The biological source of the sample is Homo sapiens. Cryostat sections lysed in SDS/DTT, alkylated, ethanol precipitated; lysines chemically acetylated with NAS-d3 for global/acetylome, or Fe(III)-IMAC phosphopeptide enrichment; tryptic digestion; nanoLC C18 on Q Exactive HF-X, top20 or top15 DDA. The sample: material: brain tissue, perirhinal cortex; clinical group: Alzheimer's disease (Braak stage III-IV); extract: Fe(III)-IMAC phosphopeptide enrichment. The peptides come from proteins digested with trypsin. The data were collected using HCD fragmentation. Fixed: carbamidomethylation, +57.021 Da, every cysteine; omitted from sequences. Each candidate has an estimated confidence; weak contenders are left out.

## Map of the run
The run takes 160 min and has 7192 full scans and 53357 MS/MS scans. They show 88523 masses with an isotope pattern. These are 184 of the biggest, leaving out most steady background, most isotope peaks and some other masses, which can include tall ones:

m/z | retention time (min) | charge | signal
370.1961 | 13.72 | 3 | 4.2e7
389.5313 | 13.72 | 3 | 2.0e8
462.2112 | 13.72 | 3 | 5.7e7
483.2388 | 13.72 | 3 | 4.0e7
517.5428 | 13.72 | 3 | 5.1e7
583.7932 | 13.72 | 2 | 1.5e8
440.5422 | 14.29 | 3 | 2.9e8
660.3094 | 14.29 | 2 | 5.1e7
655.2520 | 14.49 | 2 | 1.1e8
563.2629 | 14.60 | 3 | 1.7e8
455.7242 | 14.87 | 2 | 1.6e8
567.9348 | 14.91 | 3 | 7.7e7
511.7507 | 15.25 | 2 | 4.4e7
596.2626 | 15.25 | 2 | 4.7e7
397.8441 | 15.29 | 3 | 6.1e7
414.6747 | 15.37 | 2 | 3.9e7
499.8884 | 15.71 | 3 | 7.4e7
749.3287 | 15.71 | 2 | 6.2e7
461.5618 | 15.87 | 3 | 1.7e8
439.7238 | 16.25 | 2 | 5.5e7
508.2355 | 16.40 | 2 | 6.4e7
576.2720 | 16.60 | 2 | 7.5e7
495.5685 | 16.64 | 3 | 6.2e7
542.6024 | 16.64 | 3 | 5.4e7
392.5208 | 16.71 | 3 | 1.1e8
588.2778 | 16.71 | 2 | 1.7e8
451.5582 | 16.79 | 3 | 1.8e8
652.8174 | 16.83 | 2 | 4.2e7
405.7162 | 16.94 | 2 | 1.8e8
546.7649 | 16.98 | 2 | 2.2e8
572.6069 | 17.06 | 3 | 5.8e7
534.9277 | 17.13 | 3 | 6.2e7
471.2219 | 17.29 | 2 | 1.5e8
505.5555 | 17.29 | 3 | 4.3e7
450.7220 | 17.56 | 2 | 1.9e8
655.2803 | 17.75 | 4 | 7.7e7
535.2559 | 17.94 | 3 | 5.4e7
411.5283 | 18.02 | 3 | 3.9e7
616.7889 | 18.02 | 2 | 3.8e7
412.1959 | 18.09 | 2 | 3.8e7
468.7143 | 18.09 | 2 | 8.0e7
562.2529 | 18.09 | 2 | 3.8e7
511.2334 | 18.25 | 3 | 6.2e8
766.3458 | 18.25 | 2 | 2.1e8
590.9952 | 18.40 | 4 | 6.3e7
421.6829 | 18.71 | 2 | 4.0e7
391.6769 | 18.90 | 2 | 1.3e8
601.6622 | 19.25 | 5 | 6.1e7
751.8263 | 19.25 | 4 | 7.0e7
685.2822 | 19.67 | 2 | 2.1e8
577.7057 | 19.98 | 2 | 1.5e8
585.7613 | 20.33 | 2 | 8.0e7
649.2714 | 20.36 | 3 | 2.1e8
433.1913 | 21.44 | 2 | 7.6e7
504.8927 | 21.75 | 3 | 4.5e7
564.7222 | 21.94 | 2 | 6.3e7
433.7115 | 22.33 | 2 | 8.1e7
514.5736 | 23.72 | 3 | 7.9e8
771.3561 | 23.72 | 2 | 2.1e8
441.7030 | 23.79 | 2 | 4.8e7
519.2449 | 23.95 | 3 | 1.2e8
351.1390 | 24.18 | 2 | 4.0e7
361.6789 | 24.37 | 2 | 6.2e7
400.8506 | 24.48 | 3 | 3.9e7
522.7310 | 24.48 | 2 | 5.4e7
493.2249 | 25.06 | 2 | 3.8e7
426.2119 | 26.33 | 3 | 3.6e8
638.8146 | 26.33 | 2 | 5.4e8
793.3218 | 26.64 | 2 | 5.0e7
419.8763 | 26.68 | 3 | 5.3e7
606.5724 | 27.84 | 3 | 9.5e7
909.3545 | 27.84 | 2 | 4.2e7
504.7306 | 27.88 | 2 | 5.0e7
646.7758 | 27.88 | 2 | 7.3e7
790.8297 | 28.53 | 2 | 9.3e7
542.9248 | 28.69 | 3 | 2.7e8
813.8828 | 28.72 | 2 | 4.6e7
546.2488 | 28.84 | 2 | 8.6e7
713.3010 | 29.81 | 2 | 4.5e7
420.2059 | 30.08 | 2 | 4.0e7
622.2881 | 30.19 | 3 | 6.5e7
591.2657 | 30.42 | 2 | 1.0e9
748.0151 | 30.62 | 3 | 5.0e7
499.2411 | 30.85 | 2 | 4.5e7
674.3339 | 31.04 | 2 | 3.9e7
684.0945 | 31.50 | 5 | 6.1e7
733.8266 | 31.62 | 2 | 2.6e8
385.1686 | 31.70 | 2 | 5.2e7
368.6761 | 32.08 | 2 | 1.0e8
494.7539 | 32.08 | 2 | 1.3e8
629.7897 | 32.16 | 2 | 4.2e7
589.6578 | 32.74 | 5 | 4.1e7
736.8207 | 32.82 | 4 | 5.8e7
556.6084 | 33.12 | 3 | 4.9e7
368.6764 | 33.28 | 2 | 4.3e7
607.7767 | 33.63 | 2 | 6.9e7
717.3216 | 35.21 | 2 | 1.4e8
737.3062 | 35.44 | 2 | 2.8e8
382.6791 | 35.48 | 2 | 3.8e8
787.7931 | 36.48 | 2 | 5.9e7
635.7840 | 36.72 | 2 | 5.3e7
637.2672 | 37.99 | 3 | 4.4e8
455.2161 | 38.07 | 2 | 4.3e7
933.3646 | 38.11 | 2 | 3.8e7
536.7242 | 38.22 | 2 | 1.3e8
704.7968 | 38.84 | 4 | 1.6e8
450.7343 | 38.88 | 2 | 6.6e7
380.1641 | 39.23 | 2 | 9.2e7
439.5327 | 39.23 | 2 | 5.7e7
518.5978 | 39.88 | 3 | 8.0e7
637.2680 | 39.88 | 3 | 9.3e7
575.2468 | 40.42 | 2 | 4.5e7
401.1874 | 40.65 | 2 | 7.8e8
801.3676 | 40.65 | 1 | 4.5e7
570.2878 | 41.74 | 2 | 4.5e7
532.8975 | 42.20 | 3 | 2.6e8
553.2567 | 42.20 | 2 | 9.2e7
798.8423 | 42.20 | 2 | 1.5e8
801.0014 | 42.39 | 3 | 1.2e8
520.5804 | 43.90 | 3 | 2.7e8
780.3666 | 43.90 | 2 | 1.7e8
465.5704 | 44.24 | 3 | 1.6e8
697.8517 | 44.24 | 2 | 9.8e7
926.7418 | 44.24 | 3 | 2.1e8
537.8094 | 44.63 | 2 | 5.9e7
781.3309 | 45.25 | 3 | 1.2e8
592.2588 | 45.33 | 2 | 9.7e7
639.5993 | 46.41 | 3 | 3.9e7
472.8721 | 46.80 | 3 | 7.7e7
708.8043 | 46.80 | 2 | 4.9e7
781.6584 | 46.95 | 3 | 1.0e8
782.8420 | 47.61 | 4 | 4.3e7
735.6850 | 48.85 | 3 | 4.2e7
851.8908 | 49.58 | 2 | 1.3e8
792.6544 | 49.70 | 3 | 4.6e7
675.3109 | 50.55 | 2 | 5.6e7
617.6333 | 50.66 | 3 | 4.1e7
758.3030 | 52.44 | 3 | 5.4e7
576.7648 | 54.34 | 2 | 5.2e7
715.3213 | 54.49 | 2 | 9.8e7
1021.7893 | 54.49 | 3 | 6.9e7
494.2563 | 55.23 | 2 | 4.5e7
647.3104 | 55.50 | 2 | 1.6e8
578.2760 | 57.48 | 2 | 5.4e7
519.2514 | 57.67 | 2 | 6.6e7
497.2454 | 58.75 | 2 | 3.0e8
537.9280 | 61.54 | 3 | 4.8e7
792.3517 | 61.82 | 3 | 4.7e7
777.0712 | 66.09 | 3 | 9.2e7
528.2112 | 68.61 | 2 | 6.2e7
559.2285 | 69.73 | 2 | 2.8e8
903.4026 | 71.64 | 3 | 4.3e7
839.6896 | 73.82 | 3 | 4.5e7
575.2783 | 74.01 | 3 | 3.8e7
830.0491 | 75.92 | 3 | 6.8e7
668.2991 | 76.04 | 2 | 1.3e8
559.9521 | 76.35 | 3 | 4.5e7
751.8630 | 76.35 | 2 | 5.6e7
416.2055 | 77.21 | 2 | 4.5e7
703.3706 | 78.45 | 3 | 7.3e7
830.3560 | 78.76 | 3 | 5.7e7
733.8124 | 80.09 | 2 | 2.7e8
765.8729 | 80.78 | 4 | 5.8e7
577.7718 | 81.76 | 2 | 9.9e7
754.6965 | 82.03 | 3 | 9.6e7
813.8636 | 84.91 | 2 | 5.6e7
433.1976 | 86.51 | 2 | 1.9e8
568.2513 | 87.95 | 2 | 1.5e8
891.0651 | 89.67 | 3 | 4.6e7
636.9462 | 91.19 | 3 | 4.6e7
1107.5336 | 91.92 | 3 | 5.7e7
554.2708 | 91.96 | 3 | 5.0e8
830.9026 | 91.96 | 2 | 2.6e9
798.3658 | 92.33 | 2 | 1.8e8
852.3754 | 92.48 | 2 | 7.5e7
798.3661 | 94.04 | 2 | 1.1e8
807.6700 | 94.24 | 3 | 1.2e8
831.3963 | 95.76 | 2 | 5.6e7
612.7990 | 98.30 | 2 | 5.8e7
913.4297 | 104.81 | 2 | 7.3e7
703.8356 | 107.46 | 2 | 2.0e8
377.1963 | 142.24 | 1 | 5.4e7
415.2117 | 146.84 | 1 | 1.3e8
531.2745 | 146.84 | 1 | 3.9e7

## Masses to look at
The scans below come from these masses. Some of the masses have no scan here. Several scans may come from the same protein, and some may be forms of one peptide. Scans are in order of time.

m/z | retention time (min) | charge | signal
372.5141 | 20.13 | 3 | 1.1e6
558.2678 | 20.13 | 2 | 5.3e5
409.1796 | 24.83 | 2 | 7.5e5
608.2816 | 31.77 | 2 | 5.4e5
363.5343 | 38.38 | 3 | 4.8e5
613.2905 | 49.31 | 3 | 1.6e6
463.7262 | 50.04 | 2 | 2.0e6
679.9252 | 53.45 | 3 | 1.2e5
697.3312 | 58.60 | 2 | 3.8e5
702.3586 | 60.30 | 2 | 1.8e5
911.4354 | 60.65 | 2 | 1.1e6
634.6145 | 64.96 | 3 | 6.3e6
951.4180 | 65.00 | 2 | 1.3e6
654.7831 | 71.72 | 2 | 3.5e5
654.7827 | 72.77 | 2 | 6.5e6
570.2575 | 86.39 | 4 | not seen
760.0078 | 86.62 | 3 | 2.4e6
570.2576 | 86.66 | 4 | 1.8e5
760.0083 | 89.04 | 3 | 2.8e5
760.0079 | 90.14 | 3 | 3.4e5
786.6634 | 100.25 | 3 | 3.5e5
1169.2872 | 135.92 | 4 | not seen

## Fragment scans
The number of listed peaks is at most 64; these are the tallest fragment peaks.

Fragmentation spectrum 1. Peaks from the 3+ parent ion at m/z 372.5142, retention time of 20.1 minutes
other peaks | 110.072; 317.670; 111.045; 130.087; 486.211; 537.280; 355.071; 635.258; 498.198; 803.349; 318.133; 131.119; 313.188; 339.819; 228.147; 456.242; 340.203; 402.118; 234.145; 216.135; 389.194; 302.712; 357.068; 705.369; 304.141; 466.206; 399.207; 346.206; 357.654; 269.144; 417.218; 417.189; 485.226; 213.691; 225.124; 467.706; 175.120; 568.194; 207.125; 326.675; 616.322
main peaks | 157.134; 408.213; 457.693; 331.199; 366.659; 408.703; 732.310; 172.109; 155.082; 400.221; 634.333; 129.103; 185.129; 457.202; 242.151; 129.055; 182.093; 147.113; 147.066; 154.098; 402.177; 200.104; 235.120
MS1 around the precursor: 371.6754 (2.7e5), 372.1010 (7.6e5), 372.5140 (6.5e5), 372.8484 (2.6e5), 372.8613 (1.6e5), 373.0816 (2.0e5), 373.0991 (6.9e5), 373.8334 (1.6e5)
Best match: ALQAPHS[+79.9663]PSK
Confidence: 99%
Source protein: Pre-B-cell leukemia transcription factor-interacting protein 1 (PBXIP1, Q96AQ6)
Identified fragments: 110.072 -> immonium H; 129.103 -> y1-H2O; 130.087 -> y1-NH3; 147.113 -> y1; 157.134 -> a2; 172.109 -> int QA-CO; 185.129 -> b2; 200.104 -> int QA; 207.125 -> int PH-CO; 216.135 -> y2-H2O; 234.145 -> y2; 235.120 -> int PH; 242.151 -> int LQ; 269.144 -> y5-H3PO4(2+); 313.188 -> b3; 317.670 -> y6-H3PO4(2+); 318.133 -> y5(2+); 331.199 -> y3; 357.654 -> y6-H2O(2+); 366.659 -> y6(2+); 400.221 -> y4-H3PO4; 402.118 -> int PHS[+79.9663]; 402.177 -> y7(2+); 417.218 -> y8-H3PO4(2+); 457.202 -> y8-H2O(2+); 457.693 -> y8-NH3(2+); 466.206 -> y8(2+); 498.198 -> y4; 537.280 -> y5-H3PO4; 634.333 -> y6-H3PO4; 635.258 -> y5; 705.369 -> y7-H3PO4; 732.310 -> y6; 803.349 -> y7

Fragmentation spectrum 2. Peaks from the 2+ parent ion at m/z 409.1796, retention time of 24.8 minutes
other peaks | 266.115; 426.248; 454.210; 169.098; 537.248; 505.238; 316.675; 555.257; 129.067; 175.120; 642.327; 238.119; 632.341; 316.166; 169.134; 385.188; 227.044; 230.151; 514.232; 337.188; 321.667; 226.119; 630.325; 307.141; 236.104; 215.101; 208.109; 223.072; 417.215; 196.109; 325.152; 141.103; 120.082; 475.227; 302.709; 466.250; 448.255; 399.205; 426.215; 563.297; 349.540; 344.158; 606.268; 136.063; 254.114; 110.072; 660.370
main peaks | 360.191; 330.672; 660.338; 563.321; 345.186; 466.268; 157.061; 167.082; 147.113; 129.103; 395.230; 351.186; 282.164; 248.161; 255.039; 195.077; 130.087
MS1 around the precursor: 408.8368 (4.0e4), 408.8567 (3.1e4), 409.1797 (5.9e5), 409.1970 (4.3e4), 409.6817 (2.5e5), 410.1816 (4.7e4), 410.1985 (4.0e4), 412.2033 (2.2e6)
Best match: SS[+79.9663]PAFTK
Confidence: 95%
Source protein: Ubiquitin thioesterase OTU1 (YOD1, Q5VVQ6)
Identified fragments: 120.082 -> immonium F; 129.103 -> y1-H2O; 130.087 -> y1-NH3; 141.103 -> int PA-CO; 147.113 -> y1; 157.061 -> b2-H3PO4; 169.098 -> int PA; 227.044 -> a2; 230.151 -> y2-H2O; 248.161 -> y2; 254.114 -> b3-H3PO4; 255.039 -> b2; 282.164 -> y5(2+); 316.166 -> int PAF; 316.675 -> y6-H3PO4(2+); 325.152 -> b4-H3PO4; 360.191 -> prec-H3PO4(2+); 395.230 -> y3; 417.215 -> int PAFT; 448.255 -> y4-H2O; 466.268 -> y4; 563.321 -> y5; 632.341 -> y6-H3PO4

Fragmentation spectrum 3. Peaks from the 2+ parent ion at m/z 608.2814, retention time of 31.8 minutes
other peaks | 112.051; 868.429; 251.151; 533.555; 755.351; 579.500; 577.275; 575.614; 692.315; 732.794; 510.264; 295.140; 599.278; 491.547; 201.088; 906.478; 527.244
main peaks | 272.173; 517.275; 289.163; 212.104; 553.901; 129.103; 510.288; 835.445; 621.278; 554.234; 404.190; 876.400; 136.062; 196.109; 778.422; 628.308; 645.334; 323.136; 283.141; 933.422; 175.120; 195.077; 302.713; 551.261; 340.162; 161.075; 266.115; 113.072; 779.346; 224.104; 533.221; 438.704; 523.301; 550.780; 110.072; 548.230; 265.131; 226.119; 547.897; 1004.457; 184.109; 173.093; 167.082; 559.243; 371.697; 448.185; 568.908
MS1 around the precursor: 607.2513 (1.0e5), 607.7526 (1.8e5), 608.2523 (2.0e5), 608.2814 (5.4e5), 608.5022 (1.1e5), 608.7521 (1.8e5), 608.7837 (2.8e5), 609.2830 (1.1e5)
Best match: NPAGPSAPAT[+79.9663]PR
Confidence: 99%
Source protein: Sodium- and chloride-dependent GABA transporter 2 (SLC6A13, Q9NSD5)
Identified fragments: 175.120 -> y1; 184.109 -> a2; 195.077 -> b2-NH3; 212.104 -> b2; 226.119 -> int PAG; 265.131 -> b3-H2O; 266.115 -> b3-NH3; 272.173 -> y2; 283.141 -> b3; 323.136 -> b4-NH3; 340.162 -> b4; 438.704 -> y8(2+); 523.301 -> y5-H3PO4; 551.261 -> y11(2+); 577.275 -> b7-H2O; 599.278 -> prec-H2O(2+); 621.278 -> y5; 692.315 -> y6; 778.422 -> y8-H3PO4; 779.346 -> y7; 835.445 -> y9-H3PO4; 876.400 -> y8; 906.478 -> y10-H3PO4; 933.422 -> y9; 1004.457 -> y10

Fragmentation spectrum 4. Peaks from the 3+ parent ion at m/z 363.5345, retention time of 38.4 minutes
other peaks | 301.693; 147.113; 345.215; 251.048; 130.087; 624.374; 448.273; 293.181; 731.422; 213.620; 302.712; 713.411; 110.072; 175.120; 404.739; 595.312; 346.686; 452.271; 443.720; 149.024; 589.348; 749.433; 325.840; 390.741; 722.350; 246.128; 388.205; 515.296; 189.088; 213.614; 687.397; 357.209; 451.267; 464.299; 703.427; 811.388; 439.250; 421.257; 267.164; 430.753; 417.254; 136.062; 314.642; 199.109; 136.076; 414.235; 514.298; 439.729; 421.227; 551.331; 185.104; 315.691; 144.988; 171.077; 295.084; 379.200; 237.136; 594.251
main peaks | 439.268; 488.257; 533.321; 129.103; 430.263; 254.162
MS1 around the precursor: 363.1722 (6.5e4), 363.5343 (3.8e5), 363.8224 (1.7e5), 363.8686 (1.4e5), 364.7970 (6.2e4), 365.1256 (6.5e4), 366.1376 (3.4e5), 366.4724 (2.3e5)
Best match: IPRPLS[+79.9663]PTK
Confidence: 65%
Could also be: LPRPLS[+79.9663]PTK (35%)
Source protein: Apoptosis-stimulating of p53 protein 2 (TP53BP2, Q13625) (or a close relative)
Identified fragments (best match): 129.103 -> y1-H2O; 130.087 -> y1-NH3; 147.113 -> y1; 175.120 -> b3-H2O(2+); 199.109 -> int PT; 254.162 -> int PR; 325.840 -> y8(3+); 345.215 -> y3; 390.741 -> y7-H3PO4(2+); 414.235 -> y4-H3PO4; 421.227 -> b7(2+); 439.268 -> y8-H3PO4(2+); 439.729 -> y7(2+); 464.299 -> b4; 488.257 -> y8(2+); 624.374 -> y6-H3PO4; 722.350 -> y6

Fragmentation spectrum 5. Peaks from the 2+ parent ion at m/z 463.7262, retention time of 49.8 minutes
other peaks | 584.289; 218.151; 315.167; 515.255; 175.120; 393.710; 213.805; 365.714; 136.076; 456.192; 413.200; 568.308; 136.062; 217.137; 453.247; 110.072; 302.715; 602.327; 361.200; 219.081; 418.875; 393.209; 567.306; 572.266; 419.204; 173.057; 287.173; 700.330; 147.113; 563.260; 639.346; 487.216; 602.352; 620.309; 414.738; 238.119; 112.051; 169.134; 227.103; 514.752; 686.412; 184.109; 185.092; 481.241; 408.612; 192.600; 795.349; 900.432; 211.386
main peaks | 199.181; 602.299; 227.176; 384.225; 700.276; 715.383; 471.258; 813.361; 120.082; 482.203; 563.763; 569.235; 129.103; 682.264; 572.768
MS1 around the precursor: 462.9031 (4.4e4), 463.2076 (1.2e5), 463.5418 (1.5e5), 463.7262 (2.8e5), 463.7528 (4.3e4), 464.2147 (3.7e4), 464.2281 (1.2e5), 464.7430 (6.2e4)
Best match: ILMSPS[+79.9663]AK
Confidence: 99%
Source protein: Inositol polyphosphate-5-phosphatase A (INPP5A, Q14642)
Identified fragments: 129.103 -> y1-H2O; 147.113 -> y1; 185.092 -> int SP; 199.181 -> a2; 218.151 -> y2; 219.081 -> int MS; 227.176 -> b2; 287.173 -> y3-H3PO4; 384.225 -> y4-H3PO4; 414.738 -> prec-H3PO4(2+); 471.258 -> y5-H3PO4; 482.203 -> y4; 569.235 -> y5; 602.299 -> y6-H3PO4; 682.264 -> y6-H2O; 700.276 -> y6; 715.383 -> y7-H3PO4; 795.349 -> y7-H2O; 813.361 -> y7

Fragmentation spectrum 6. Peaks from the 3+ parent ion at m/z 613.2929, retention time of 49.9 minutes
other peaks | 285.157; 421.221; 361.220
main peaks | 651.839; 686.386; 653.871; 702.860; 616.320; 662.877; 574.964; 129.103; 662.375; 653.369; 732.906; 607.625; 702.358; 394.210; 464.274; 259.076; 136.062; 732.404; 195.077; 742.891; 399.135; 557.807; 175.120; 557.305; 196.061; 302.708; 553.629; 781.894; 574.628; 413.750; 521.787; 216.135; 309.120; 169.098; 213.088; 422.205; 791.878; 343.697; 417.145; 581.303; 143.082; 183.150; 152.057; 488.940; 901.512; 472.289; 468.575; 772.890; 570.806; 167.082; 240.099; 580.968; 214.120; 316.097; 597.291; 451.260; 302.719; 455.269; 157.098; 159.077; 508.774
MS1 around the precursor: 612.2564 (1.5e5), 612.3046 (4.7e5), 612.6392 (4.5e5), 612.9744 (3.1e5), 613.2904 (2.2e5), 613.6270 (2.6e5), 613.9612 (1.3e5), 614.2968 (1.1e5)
Best match: EM[+15.9949]GT[+79.9663]PLADTPTRPVTR
Confidence: 95%
Source protein: Dihydropyrimidinase-related protein 5 (DPYSL5, Q9BPU6)
Identified fragments: 175.120 -> y1; 213.088 -> b2-CH4SO; 259.076 -> b2-H2O; 316.097 -> b3-H2O; 413.750 -> y7(2+); 417.145 -> b4-H3PO4; 464.274 -> y8(2+); 472.289 -> y4; 521.787 -> y9(2+); 557.305 -> y10(2+); 557.807 -> y10(2+) M+1; 653.369 -> y12-H2O(2+); 662.375 -> y12(2+); 662.877 -> y12(2+) M+1; 732.404 -> y14-H3PO4(2+); 732.906 -> y14-H3PO4(2+) M+1

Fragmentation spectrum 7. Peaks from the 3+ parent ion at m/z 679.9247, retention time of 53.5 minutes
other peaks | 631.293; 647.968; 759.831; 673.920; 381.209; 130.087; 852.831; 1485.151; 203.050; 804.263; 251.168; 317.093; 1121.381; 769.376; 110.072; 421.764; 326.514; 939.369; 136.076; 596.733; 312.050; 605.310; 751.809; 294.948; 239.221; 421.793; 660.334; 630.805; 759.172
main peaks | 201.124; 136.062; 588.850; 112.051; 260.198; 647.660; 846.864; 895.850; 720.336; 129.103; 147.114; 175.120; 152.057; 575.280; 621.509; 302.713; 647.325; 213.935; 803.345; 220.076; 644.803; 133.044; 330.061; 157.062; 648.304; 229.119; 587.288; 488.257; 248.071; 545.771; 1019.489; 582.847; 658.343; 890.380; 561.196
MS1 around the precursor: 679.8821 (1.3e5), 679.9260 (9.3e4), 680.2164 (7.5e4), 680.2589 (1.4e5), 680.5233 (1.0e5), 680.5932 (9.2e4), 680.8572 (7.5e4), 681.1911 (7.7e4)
Best match: CSSSDDDT[+79.9663]DVDMEGLRR
Confidence: 99%
Source protein: Pre-B-cell leukemia transcription factor-interacting protein 1 (PBXIP1, Q96AQ6)
Identified fragments: 133.044 -> a1; 175.120 -> y1; 220.076 -> a2; 248.071 -> b2; 251.168 -> y4(2+); 317.093 -> b3-H2O; 381.209 -> y6(2+); 488.257 -> y8(2+); 545.771 -> y9(2+); 587.288 -> y10-H3PO4(2+); 644.803 -> y11-H3PO4(2+); 673.920 -> prec-H2O(3+); 759.831 -> y13-H3PO4(2+); 803.345 -> y14-H3PO4(2+); 846.864 -> y15-H3PO4(2+); 890.380 -> y16-H3PO4(2+); 895.850 -> y15(2+); 939.369 -> y16(2+)

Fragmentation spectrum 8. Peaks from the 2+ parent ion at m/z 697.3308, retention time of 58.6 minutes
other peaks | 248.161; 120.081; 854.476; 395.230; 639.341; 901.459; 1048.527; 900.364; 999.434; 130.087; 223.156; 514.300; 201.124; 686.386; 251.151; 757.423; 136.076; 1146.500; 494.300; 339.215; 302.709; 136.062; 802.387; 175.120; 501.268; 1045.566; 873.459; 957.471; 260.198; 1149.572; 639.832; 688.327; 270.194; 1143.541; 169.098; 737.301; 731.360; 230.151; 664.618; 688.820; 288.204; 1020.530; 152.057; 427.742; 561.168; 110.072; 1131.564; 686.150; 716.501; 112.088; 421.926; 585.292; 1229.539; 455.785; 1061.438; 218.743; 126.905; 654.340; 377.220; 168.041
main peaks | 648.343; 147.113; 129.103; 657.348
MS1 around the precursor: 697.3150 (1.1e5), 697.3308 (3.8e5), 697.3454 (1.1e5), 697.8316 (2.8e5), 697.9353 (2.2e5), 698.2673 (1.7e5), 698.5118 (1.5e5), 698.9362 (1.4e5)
Best match: RLS[+79.9663]GNEYVFTK
Confidence: 99%
Source protein: High affinity cAMP-specific and IBMX-insensitive 3',5'-cyclic phosphodiesterase 8B (PDE8B, O95263)
Identified fragments: 112.088 -> immonium R-NH3; 120.081 -> immonium F; 129.103 -> y1-H2O; 130.087 -> y1-NH3; 136.076 -> immonium Y; 147.113 -> y1; 230.151 -> y2-H2O; 248.161 -> y2; 270.194 -> b2; 339.215 -> b3-H3PO4; 377.220 -> y3-H2O; 395.230 -> y3; 494.300 -> y4; 648.343 -> prec-H3PO4(2+); 688.327 -> prec-H2O(2+); 688.820 -> prec-NH3(2+); 737.301 -> b6; 802.387 -> b7-H3PO4; 900.364 -> b7; 901.459 -> b8-H3PO4; 957.471 -> y8; 999.434 -> b8; 1048.527 -> b9-H3PO4; 1146.500 -> b9; 1149.572 -> b10-H3PO4; 1229.539 -> b10-H2O

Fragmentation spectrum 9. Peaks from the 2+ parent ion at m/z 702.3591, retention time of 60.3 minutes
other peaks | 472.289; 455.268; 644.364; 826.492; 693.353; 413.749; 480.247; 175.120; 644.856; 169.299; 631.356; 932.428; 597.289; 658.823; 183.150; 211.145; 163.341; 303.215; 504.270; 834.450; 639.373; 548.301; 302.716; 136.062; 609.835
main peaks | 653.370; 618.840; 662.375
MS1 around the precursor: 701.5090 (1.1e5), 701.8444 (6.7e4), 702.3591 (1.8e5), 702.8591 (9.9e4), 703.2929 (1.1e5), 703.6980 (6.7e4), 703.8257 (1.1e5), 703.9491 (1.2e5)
Compared with scan 6, this peptide measures about 434.15 Da lighter. Shared peaks include that scan's y1, y4 and y7(2+).
Best match: PLADT[+79.9663]PTRPVTR
Confidence: 65%
Source protein: Dihydropyrimidinase-related protein 5 (DPYSL5, Q9BPU6), if the peptide is right
Identified fragments: 175.120 -> y1; 183.150 -> a2; 211.145 -> b2; 413.749 -> y7(2+); 472.289 -> y4; 480.247 -> b5-H3PO4; 548.301 -> y10-H3PO4(2+); 597.289 -> y10(2+); 653.370 -> prec-H3PO4(2+); 693.353 -> prec-H2O(2+); 826.492 -> y7; 834.450 -> b8-H3PO4; 932.428 -> b8

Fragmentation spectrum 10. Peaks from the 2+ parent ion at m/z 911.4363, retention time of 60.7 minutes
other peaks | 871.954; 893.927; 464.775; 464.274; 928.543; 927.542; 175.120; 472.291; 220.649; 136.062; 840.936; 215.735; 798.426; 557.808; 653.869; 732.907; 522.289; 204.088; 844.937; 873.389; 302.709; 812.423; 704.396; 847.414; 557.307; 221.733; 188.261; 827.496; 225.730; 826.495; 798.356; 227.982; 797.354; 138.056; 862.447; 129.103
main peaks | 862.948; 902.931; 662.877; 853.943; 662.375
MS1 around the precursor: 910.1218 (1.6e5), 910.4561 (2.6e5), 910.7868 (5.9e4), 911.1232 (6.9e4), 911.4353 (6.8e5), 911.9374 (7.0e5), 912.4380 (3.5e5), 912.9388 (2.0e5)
Against scan 6, this peptide measures about 16.00 Da lighter. Recurring here: that scan's y1, y4, y8(2+), y10(2+) and y12(2+).
Best match: EMGT[+79.9663]PLADTPTRPVTR
Confidence: 90%
Source protein: Dihydropyrimidinase-related protein 5 (DPYSL5, Q9BPU6)
Identified fragments: 175.120 -> y1; 464.274 -> y8(2+); 464.775 -> y8(2+) M+1; 472.291 -> y4; 557.307 -> y10(2+); 557.808 -> y10(2+) M+1; 662.375 -> y12(2+); 797.354 -> b8-H3PO4; 798.356 -> b8-H3PO4 M+1; 826.495 -> y7; 827.496 -> y7 M+1; 862.447 -> prec-H3PO4(2+); 902.931 -> prec-NH3(2+); 927.542 -> y8

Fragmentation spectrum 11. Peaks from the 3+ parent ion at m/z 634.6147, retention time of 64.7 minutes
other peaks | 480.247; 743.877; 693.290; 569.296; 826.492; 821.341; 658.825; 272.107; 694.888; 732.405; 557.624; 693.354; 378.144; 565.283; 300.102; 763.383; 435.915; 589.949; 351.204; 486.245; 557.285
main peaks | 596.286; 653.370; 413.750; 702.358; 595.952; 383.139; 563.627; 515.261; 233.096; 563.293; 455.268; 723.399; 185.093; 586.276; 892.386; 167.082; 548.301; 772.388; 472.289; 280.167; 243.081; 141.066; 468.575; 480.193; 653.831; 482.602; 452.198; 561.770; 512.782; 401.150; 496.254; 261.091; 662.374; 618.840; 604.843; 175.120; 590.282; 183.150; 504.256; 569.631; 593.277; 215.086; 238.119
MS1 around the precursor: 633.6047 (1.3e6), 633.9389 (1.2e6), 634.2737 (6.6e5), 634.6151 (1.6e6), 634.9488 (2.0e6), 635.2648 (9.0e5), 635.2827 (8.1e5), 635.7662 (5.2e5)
Relative to scan 10, the neutral mass is about 79.96 Da heavier. Shared peaks include that scan's y1, y4 and y7. Shifted by that mass, divided by the ion's charge: that scan's y8(2+) to 504.256, y12(2+) to 702.358.
Best match: EMGT[+79.9663]PLADT[+79.9663]PTRPVTR
Confidence: 99%
Source protein: Dihydropyrimidinase-related protein 5 (DPYSL5, Q9BPU6)
Identified fragments: 175.120 -> y1; 233.096 -> a2; 243.081 -> b2-H2O; 261.091 -> b2; 300.102 -> b3-H2O; 401.150 -> b4-H3PO4; 413.750 -> y7(2+); 472.289 -> y4; 504.256 -> y8(2+); 512.782 -> y9-H3PO4(2+); 548.301 -> y10-H3PO4(2+); 561.770 -> y9(2+); 604.843 -> y11-H3PO4(2+); 653.370 -> y12-H3PO4(2+); 653.831 -> y11(2+); 693.354 -> y12-H2O(2+); 702.358 -> y12(2+); 743.877 -> y13-H3PO4(2+); 772.388 -> y14-H3PO4(2+); 826.492 -> y7

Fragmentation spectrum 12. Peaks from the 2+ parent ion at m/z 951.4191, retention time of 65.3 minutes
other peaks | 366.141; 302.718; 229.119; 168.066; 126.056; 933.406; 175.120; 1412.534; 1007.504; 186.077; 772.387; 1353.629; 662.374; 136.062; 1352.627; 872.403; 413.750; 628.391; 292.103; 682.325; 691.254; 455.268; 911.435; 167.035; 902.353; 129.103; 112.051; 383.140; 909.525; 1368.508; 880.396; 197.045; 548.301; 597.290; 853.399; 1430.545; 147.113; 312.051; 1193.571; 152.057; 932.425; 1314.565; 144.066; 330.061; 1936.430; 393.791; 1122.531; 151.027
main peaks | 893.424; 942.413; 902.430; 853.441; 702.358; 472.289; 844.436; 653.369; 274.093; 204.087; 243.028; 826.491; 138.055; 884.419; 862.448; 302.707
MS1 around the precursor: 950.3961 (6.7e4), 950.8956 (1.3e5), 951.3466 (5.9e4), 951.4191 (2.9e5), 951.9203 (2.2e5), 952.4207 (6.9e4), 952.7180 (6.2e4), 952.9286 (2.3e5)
The same neutral mass as scan 11, at another charge. The peaks in common include scan 11's y1, y4, y7 and y12(2+).
Best match: EMGT[+79.9663]PLADT[+79.9663]PTRPVTR
Confidence: 99%
Source protein: Dihydropyrimidinase-related protein 5 (DPYSL5, Q9BPU6)
Identified fragments: 175.120 -> y1; 472.289 -> y4; 548.301 -> y10-H3PO4(2+); 597.290 -> y10(2+); 628.391 -> y5; 653.369 -> y12-H3PO4(2+); 682.325 -> b7-H3PO4; 691.254 -> b6-H2O; 702.358 -> y12(2+); 772.387 -> y14-H3PO4(2+); 826.491 -> y7; 902.430 -> prec-H3PO4(2+); 909.525 -> y8-H3PO4; 942.413 -> prec-H2O(2+); 1007.504 -> y8; 1122.531 -> y9; 1193.571 -> y10; 1412.534 -> b12-H2O; 1430.545 -> b12

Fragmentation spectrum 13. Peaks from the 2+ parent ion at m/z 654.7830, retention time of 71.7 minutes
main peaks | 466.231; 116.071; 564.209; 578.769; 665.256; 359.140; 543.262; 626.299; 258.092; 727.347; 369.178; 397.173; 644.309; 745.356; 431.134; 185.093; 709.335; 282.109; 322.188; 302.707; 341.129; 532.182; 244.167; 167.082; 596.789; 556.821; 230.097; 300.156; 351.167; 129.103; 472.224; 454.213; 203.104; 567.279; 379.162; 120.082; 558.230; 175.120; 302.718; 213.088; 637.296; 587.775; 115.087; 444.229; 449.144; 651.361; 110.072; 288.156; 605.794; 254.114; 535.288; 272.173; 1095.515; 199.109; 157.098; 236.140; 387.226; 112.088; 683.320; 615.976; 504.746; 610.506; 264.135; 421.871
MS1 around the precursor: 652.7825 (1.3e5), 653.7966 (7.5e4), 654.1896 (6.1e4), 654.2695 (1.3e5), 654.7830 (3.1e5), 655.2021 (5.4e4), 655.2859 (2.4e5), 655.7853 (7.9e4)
Best match: PCTLATTPS[+79.9663]PSP
Confidence: 65%
Could also be: PCTLATTPSPS[+79.9663]P (30%)
Source protein: Copine-6 (CPNE6, O95741)
Identified fragments (best match): 116.071 -> y1; 185.093 -> y2-H2O; 199.109 -> int TP; 203.104 -> y2; 230.097 -> a2; 258.092 -> b2; 300.156 -> y3; 341.129 -> b3-H2O; 359.140 -> b3; 369.178 -> y4-H3PO4; 387.226 -> int TLAT; 444.229 -> a4; 449.144 -> y4-H2O; 454.213 -> b4-H2O; 466.231 -> y5-H3PO4; 472.224 -> b4; 543.262 -> b5; 564.209 -> y5; 567.279 -> y6-H3PO4; 605.794 -> prec-H3PO4(2+); 626.299 -> b6-H2O; 644.309 -> b6; 665.256 -> y6; 727.347 -> b7-H2O; 745.356 -> b7; 1095.515 -> b11-H3PO4

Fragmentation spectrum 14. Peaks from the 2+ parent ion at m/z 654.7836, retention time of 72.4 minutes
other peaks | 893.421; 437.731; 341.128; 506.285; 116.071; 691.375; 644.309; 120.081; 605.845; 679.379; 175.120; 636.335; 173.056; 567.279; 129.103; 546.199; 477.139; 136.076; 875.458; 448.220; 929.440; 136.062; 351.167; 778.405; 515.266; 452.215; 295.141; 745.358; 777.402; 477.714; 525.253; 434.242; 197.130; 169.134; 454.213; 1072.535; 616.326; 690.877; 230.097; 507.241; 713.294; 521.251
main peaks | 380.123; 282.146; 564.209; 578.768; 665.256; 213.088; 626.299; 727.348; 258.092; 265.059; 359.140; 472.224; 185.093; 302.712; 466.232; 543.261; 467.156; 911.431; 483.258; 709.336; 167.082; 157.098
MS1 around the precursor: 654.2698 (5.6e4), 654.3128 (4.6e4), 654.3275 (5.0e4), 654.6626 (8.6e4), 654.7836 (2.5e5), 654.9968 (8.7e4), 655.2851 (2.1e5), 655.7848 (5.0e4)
Best match: PCTLATTPSPS[+79.9663]P
Confidence: 99%
Source protein: Copine-6 (CPNE6, O95741)
Identified fragments: 116.071 -> y1; 185.093 -> y2-H3PO4; 230.097 -> a2; 258.092 -> b2; 265.059 -> y2-H2O; 282.146 -> y3-H3PO4; 341.128 -> b3-H2O; 359.140 -> b3; 380.123 -> y3; 454.213 -> b4-H2O; 466.232 -> y5-H3PO4; 467.156 -> y4; 472.224 -> b4; 515.266 -> a5; 525.253 -> b5-H2O; 543.261 -> b5; 546.199 -> y5-H2O; 564.209 -> y5; 567.279 -> y6-H3PO4; 626.299 -> b6-H2O; 644.309 -> b6; 665.256 -> y6; 727.348 -> b7-H2O; 745.358 -> b7; 911.431 -> b9-H2O; 929.440 -> b9

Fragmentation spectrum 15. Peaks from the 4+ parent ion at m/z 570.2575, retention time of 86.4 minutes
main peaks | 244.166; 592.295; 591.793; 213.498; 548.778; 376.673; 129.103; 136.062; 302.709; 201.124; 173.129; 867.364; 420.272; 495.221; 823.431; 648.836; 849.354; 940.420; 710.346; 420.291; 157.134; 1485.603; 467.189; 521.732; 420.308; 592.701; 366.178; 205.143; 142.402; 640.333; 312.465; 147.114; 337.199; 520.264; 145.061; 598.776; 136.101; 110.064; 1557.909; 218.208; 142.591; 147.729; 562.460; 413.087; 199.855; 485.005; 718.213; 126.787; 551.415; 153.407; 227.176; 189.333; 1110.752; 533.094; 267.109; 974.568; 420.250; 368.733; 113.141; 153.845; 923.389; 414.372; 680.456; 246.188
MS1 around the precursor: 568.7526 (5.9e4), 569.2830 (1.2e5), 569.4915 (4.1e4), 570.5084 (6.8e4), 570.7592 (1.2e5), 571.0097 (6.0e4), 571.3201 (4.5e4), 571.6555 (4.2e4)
Best match: DLHESS[+79.9663]FSLSGSQIDDHVPK
Confidence: 35%
Could also be: DLHES[+79.9663]SFSLSGSQIDDHVPK (25%); DLHESSFS[+79.9663]LSGSQIDDHVPK (25%)
Source protein: Dihydropyrimidinase-related protein 5 (DPYSL5, Q9BPU6)
Identified fragments (best match): 129.103 -> y1-H2O; 147.114 -> y1; 201.124 -> a2; 244.166 -> y2; 366.178 -> b3; 467.189 -> int DDHV; 495.221 -> b4; 591.793 -> y11(2+); 592.295 -> y11(2+) M+1; 710.346 -> y6; 823.431 -> y7

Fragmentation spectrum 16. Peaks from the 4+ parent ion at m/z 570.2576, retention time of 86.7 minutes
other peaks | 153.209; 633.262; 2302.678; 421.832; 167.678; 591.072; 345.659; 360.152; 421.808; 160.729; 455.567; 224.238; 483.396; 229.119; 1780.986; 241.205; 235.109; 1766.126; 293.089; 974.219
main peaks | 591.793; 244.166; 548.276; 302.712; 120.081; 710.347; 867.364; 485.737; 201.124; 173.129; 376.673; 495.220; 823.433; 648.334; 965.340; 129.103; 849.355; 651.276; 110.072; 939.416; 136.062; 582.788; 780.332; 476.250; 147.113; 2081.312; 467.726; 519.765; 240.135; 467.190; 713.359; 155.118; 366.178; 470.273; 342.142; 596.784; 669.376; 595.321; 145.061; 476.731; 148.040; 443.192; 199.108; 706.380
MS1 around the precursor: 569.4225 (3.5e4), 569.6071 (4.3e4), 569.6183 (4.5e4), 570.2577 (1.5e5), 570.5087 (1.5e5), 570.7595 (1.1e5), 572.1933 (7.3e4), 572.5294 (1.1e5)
Best match: DLHESS[+79.9663]FSLSGSQIDDHVPK
Confidence: 50%
Could also be: DLHES[+79.9663]SFSLSGSQIDDHVPK (45%)
Source protein: Dihydropyrimidinase-related protein 5 (DPYSL5, Q9BPU6)
Identified fragments (best match): 110.072 -> immonium H; 120.081 -> immonium F; 129.103 -> y1-H2O; 145.061 -> int SG; 147.113 -> y1; 201.124 -> a2; 229.119 -> b2; 235.109 -> int FS; 244.166 -> y2; 360.152 -> int SGSQ; 366.178 -> b3; 443.192 -> b8-H3PO4(2+); 467.190 -> int DDHV; 476.250 -> y8(2+); 495.220 -> b4; 519.765 -> y9(2+); 548.276 -> y10(2+); 582.788 -> y11-H2O(2+); 591.793 -> y11(2+); 595.321 -> y5; 648.334 -> y12(2+); 651.276 -> b6-H3PO4; 710.347 -> y6; 823.433 -> y7; 965.340 -> b8-H2O

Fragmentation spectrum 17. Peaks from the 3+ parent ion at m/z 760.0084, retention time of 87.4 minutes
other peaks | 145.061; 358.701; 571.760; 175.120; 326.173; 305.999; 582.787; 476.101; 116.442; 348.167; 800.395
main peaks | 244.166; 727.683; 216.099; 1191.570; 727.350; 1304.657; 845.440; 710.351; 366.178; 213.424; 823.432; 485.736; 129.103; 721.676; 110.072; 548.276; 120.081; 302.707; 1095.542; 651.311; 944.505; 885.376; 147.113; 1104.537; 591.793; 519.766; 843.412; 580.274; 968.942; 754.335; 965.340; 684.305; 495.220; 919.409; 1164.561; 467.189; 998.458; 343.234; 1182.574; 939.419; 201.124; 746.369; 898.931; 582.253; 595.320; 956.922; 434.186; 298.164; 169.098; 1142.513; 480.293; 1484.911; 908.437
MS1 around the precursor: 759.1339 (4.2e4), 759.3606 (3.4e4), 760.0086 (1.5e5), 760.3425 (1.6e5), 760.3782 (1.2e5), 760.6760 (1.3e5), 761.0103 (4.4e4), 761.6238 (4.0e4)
Best match: DLHESS[+79.9663]FSLSGSQIDDHVPK
Confidence: 80%
Could also be: DLHESSFS[+79.9663]LSGSQIDDHVPK (15%)
Source protein: Dihydropyrimidinase-related protein 5 (DPYSL5, Q9BPU6)
Identified fragments (best match): 110.072 -> immonium H; 120.081 -> immonium F; 129.103 -> y1-H2O; 145.061 -> int SG; 147.113 -> y1; 201.124 -> a2; 216.099 -> int SQ; 244.166 -> y2; 298.164 -> y5(2+); 343.234 -> y3; 348.167 -> b3-H2O; 366.178 -> b3; 467.189 -> int DDHV; 480.293 -> y4; 495.220 -> b4; 519.766 -> y9(2+); 548.276 -> y10(2+); 571.760 -> b11-H3PO4(2+); 582.253 -> b5; 582.787 -> y11-H2O(2+); 591.793 -> y11(2+); 595.320 -> y5; 710.351 -> y6; 727.350 -> prec-H3PO4(3+); 727.683 -> prec-H3PO4(3+) M+1; 754.335 -> prec-NH3(3+); 823.432 -> y7; 843.412 -> y16-H3PO4(2+); 885.376 -> b8-H3PO4; 919.409 -> b17-H3PO4(2+); 956.922 -> y17(2+); 965.340 -> b8-H2O; 968.942 -> b18-H3PO4(2+); 998.458 -> b9-H3PO4; 1095.542 -> y10; 1142.513 -> b11-H3PO4; 1164.561 -> y11-H2O; 1182.574 -> y11

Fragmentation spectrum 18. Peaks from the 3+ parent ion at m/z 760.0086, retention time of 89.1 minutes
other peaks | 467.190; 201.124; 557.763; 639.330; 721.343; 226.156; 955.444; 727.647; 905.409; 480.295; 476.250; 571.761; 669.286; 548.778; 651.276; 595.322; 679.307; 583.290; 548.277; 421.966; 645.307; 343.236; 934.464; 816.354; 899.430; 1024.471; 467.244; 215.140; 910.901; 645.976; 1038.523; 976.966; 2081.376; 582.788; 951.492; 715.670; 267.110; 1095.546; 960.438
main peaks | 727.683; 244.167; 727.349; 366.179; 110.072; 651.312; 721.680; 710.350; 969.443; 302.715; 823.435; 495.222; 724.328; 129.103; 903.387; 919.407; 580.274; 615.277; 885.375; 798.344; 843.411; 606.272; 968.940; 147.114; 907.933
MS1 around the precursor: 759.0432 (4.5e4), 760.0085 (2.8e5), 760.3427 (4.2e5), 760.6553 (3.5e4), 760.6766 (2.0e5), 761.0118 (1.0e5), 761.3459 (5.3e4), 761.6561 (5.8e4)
Best match: DLHESSFSLS[+79.9663]GSQIDDHVPK
Confidence: 99%
Source protein: Dihydropyrimidinase-related protein 5 (DPYSL5, Q9BPU6)
Identified fragments: 110.072 -> immonium H; 129.103 -> y1-H2O; 147.114 -> y1; 201.124 -> a2; 226.156 -> y2-H2O; 244.167 -> y2; 267.110 -> int HE; 343.236 -> y3; 366.179 -> b3; 467.190 -> int DDHV; 467.244 -> y8-H2O(2+); 476.250 -> y8(2+); 480.295 -> y4; 495.222 -> b4; 548.277 -> y10(2+); 548.778 -> y10(2+) M+1; 571.761 -> b11-H3PO4(2+); 582.788 -> y11-H3PO4(2+); 583.290 -> y11-H3PO4(2+) M+1; 595.322 -> y5; 615.277 -> b12-H3PO4(2+); 639.330 -> y12-H3PO4(2+); 651.276 -> b6-H2O; 669.286 -> b6; 679.307 -> b13-H3PO4(2+); 710.350 -> y6; 727.349 -> prec-H3PO4(3+); 727.683 -> prec-H3PO4(3+) M+1; 798.344 -> b7-H2O; 816.354 -> b7; 823.435 -> y7; 843.411 -> y16-H3PO4(2+); 885.375 -> b8-H2O; 903.387 -> b8; 907.933 -> y17-H3PO4(2+); 919.407 -> b17-H3PO4(2+); 934.464 -> y8-NH3; 951.492 -> y8; 968.940 -> b18-H3PO4(2+); 969.443 -> b18-H3PO4(2+) M+1; 1038.523 -> y9; 1095.546 -> y10

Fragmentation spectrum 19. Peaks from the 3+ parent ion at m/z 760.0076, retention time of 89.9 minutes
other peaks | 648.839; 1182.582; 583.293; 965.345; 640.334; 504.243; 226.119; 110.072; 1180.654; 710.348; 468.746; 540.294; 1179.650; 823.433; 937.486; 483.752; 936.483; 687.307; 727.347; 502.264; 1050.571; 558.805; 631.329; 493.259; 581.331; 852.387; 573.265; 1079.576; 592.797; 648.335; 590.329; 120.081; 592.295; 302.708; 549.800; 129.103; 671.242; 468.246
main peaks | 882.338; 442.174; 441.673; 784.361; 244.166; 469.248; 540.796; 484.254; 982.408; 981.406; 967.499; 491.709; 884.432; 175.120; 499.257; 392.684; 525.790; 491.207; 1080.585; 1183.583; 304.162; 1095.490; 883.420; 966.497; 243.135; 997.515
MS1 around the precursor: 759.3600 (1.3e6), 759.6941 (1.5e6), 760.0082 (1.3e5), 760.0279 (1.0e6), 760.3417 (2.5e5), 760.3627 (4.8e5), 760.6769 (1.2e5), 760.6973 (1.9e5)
Best match: DLHES[+79.9663]SFSLSGSQIDDHVPK
Confidence: 45%
Could also be: DLHESS[+79.9663]FSLSGSQIDDHVPK (25%); DLHESSFS[+79.9663]LSGSQIDDHVPK (15%)
Source protein: Dihydropyrimidinase-related protein 5 (DPYSL5, Q9BPU6)
Identified fragments (best match): 110.072 -> immonium H; 120.081 -> immonium F; 129.103 -> y1-H2O; 244.166 -> y2; 648.335 -> y12(2+); 710.348 -> y6; 727.347 -> prec-H3PO4(3+); 823.433 -> y7; 965.345 -> b8-H2O; 1182.582 -> y11; 1183.583 -> y11 M+1

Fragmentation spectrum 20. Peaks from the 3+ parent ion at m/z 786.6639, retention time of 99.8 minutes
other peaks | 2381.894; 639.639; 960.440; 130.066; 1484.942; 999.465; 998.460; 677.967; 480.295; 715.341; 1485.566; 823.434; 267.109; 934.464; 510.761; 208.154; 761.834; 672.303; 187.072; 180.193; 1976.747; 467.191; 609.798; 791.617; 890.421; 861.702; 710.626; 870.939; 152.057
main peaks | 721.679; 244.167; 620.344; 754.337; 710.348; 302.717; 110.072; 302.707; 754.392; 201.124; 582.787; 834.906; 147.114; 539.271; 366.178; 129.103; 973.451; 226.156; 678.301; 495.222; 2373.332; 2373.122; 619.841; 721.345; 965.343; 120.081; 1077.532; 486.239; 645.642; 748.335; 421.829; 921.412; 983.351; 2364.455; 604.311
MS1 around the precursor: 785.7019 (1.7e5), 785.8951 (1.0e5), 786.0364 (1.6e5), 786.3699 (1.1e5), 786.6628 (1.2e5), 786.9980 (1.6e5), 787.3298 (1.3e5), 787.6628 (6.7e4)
Best match: DLHES[+79.9663]SFSLSGS[+79.9663]QIDDHVPK
Confidence: 40%
Could also be: DLHESS[+79.9663]FSLSGS[+79.9663]QIDDHVPK (30%); DLHESSFS[+79.9663]LSGS[+79.9663]QIDDHVPK (25%)
Source protein: Dihydropyrimidinase-related protein 5 (DPYSL5, Q9BPU6)
Identified fragments (best match): 110.072 -> immonium H; 120.081 -> immonium F; 129.103 -> y1-H2O; 147.114 -> y1; 201.124 -> a2; 226.156 -> y2-H2O; 244.167 -> y2; 366.178 -> b3; 467.191 -> int DDHV; 480.295 -> y4; 495.222 -> b4; 510.761 -> y9-H3PO4(2+); 539.271 -> y10-H3PO4(2+); 582.787 -> y11-H3PO4(2+); 710.348 -> y6; 710.626 -> y18(3+); 823.434 -> y7; 934.464 -> y8-NH3; 965.343 -> b8-H2O; 983.351 -> b8; 998.460 -> b9-H3PO4; 999.465 -> b9-H3PO4 M+1; 1077.532 -> y10-H3PO4

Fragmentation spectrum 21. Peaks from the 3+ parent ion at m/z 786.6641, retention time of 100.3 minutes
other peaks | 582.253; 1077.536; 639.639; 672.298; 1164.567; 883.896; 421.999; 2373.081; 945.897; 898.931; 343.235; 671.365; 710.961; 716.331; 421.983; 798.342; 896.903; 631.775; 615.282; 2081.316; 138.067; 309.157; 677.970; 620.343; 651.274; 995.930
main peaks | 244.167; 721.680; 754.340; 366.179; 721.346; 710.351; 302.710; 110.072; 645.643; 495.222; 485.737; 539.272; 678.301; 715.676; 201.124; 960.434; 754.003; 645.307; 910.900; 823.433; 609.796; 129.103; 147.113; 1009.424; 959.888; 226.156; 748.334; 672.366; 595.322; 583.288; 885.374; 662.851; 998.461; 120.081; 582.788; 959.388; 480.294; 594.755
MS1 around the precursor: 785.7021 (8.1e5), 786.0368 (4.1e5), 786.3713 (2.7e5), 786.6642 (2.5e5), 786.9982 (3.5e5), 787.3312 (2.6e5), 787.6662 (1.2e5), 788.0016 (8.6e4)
Relative to scan 18, the neutral mass is about 79.97 Da heavier. Recurring here: that scan's b4, y1, y2, y3, y4, y5, y6 and y7.
Best match: DLHESS[+79.9663]FSLSGS[+79.9663]QIDDHVPK
Confidence: 65%
Could also be: DLHESSFS[+79.9663]LSGS[+79.9663]QIDDHVPK (30%)
Source protein: Dihydropyrimidinase-related protein 5 (DPYSL5, Q9BPU6)
Identified fragments (best match): 110.072 -> immonium H; 120.081 -> immonium F; 129.103 -> y1-H2O; 147.113 -> y1; 201.124 -> a2; 226.156 -> y2-H2O; 244.167 -> y2; 343.235 -> y3; 366.179 -> b3; 480.294 -> y4; 495.222 -> b4; 539.272 -> y10-H3PO4(2+); 582.253 -> b5; 582.788 -> y11-H3PO4(2+); 583.288 -> y11-H3PO4(2+) M+1; 595.322 -> y5; 631.775 -> y11(2+); 651.274 -> b6-H3PO4; 710.351 -> y6; 754.003 -> prec-H3PO4(3+); 798.342 -> b7-H3PO4; 823.433 -> y7; 885.374 -> b8-H3PO4; 959.388 -> b17-H3PO4(2+); 959.888 -> b17-H3PO4(2+) M+1; 998.461 -> b9-H3PO4; 1077.536 -> y10-H3PO4; 1164.567 -> y11-H3PO4

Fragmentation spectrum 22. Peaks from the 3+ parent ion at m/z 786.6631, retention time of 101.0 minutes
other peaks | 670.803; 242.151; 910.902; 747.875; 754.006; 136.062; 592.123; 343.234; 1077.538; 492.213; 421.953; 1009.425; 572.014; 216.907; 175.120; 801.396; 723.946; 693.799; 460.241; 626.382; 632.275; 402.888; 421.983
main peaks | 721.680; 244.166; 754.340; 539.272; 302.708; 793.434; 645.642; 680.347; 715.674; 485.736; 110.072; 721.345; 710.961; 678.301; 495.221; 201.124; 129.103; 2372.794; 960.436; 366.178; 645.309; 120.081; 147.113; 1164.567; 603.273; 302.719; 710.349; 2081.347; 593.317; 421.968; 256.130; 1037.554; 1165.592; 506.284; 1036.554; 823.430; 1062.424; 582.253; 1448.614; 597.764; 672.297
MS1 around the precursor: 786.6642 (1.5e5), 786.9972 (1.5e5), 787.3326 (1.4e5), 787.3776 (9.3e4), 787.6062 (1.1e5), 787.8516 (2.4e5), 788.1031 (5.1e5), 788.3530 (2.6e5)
Best match: DLHESSFS[+79.9663]LSGS[+79.9663]QIDDHVPK
Confidence: 50%
Could also be: DLHESS[+79.9663]FSLSGS[+79.9663]QIDDHVPK (40%)
Source protein: Dihydropyrimidinase-related protein 5 (DPYSL5, Q9BPU6)
Identified fragments (best match): 110.072 -> immonium H; 120.081 -> immonium F; 129.103 -> y1-H2O; 147.113 -> y1; 201.124 -> a2; 244.166 -> y2; 343.234 -> y3; 366.178 -> b3; 495.221 -> b4; 539.272 -> y10-H3PO4(2+); 582.253 -> b5; 710.349 -> y6; 754.006 -> prec-H3PO4(3+); 823.430 -> y7; 1077.538 -> y10-H3PO4; 1164.567 -> y11-H3PO4

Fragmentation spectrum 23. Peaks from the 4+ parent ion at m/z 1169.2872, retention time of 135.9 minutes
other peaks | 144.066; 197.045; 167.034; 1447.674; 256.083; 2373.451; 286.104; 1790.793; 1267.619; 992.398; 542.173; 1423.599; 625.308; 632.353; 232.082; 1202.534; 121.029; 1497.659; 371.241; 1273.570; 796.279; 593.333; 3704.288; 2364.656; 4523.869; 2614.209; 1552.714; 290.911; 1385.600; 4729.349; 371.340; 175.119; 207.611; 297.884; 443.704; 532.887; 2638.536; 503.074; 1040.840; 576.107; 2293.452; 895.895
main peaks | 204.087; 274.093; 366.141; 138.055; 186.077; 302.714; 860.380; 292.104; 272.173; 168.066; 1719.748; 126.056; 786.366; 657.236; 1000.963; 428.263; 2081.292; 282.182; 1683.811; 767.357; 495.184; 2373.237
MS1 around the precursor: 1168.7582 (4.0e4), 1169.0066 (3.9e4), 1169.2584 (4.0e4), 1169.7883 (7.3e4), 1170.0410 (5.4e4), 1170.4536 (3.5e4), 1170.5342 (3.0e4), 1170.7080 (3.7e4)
Best match: no confident match

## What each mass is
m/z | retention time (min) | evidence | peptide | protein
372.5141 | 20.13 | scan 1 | ALQAPHS[+79.9663]PSK | PBXIP1
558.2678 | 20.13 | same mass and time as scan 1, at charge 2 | ALQAPHS[+79.9663]PSK | PBXIP1
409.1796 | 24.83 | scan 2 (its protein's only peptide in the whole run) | SS[+79.9663]PAFTK | YOD1 (rests on one peptide)
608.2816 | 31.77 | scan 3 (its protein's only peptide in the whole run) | NPAGPSAPAT[+79.9663]PR | SLC6A13 (rests on one peptide)
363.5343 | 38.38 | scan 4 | IPRPLS[+79.9663]PTK (I or L uncertain) | TP53BP2 (or a close relative)
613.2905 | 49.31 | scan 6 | EM[+15.9949]GT[+79.9663]PLADTPTRPVTR | DPYSL5
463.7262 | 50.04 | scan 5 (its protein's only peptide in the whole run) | ILMSPS[+79.9663]AK | INPP5A (rests on one peptide)
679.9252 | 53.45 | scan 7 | CSSSDDDT[+79.9663]DVDMEGLRR | PBXIP1
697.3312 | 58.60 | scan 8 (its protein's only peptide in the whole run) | RLS[+79.9663]GNEYVFTK | PDE8B (rests on one peptide)
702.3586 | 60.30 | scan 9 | PLADT[+79.9663]PTRPVTR (uncertain) | DPYSL5, if the peptide is right
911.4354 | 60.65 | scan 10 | EMGT[+79.9663]PLADTPTRPVTR | DPYSL5
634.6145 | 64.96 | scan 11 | EMGT[+79.9663]PLADT[+79.9663]PTRPVTR | DPYSL5
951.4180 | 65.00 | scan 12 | EMGT[+79.9663]PLADT[+79.9663]PTRPVTR | DPYSL5
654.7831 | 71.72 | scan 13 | PCTLATTPS[+79.9663]PSP (site uncertain) | CPNE6
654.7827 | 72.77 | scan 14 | PCTLATTPSPS[+79.9663]P | CPNE6
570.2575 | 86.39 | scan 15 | DLHESS[+79.9663]FSLSGSQIDDHVPK (site uncertain) | DPYSL5
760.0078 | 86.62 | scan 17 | DLHESS[+79.9663]FSLSGSQIDDHVPK (site uncertain) | DPYSL5
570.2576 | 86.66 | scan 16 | DLHESS[+79.9663]FSLSGSQIDDHVPK (site uncertain) | DPYSL5
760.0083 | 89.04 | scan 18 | DLHESSFSLS[+79.9663]GSQIDDHVPK | DPYSL5
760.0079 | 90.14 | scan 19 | DLHES[+79.9663]SFSLSGSQIDDHVPK (site uncertain) | DPYSL5
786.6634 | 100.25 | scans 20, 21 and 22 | DLHESS[+79.9663]FSLSGS[+79.9663]QIDDHVPK (site uncertain) | DPYSL5
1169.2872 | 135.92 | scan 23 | unassigned | -

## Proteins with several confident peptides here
- Scans 1 and 7: 2 peptides of Pre-B-cell leukemia transcription factor-interacting protein 1 (PBXIP1, Q96AQ6). These scans cover residues 37-46 and 145-161 of its 731 residues.
- Scans 6, 10, 11, 12, 15, 16, 17, 18, 19, 20, 21 and 22: 2 peptides of Dihydropyrimidinase-related protein 5 (DPYSL5, Q9BPU6). These scans cover residues 506-521 and 527-546 of its 564 residues. Scan 9 may belong here too.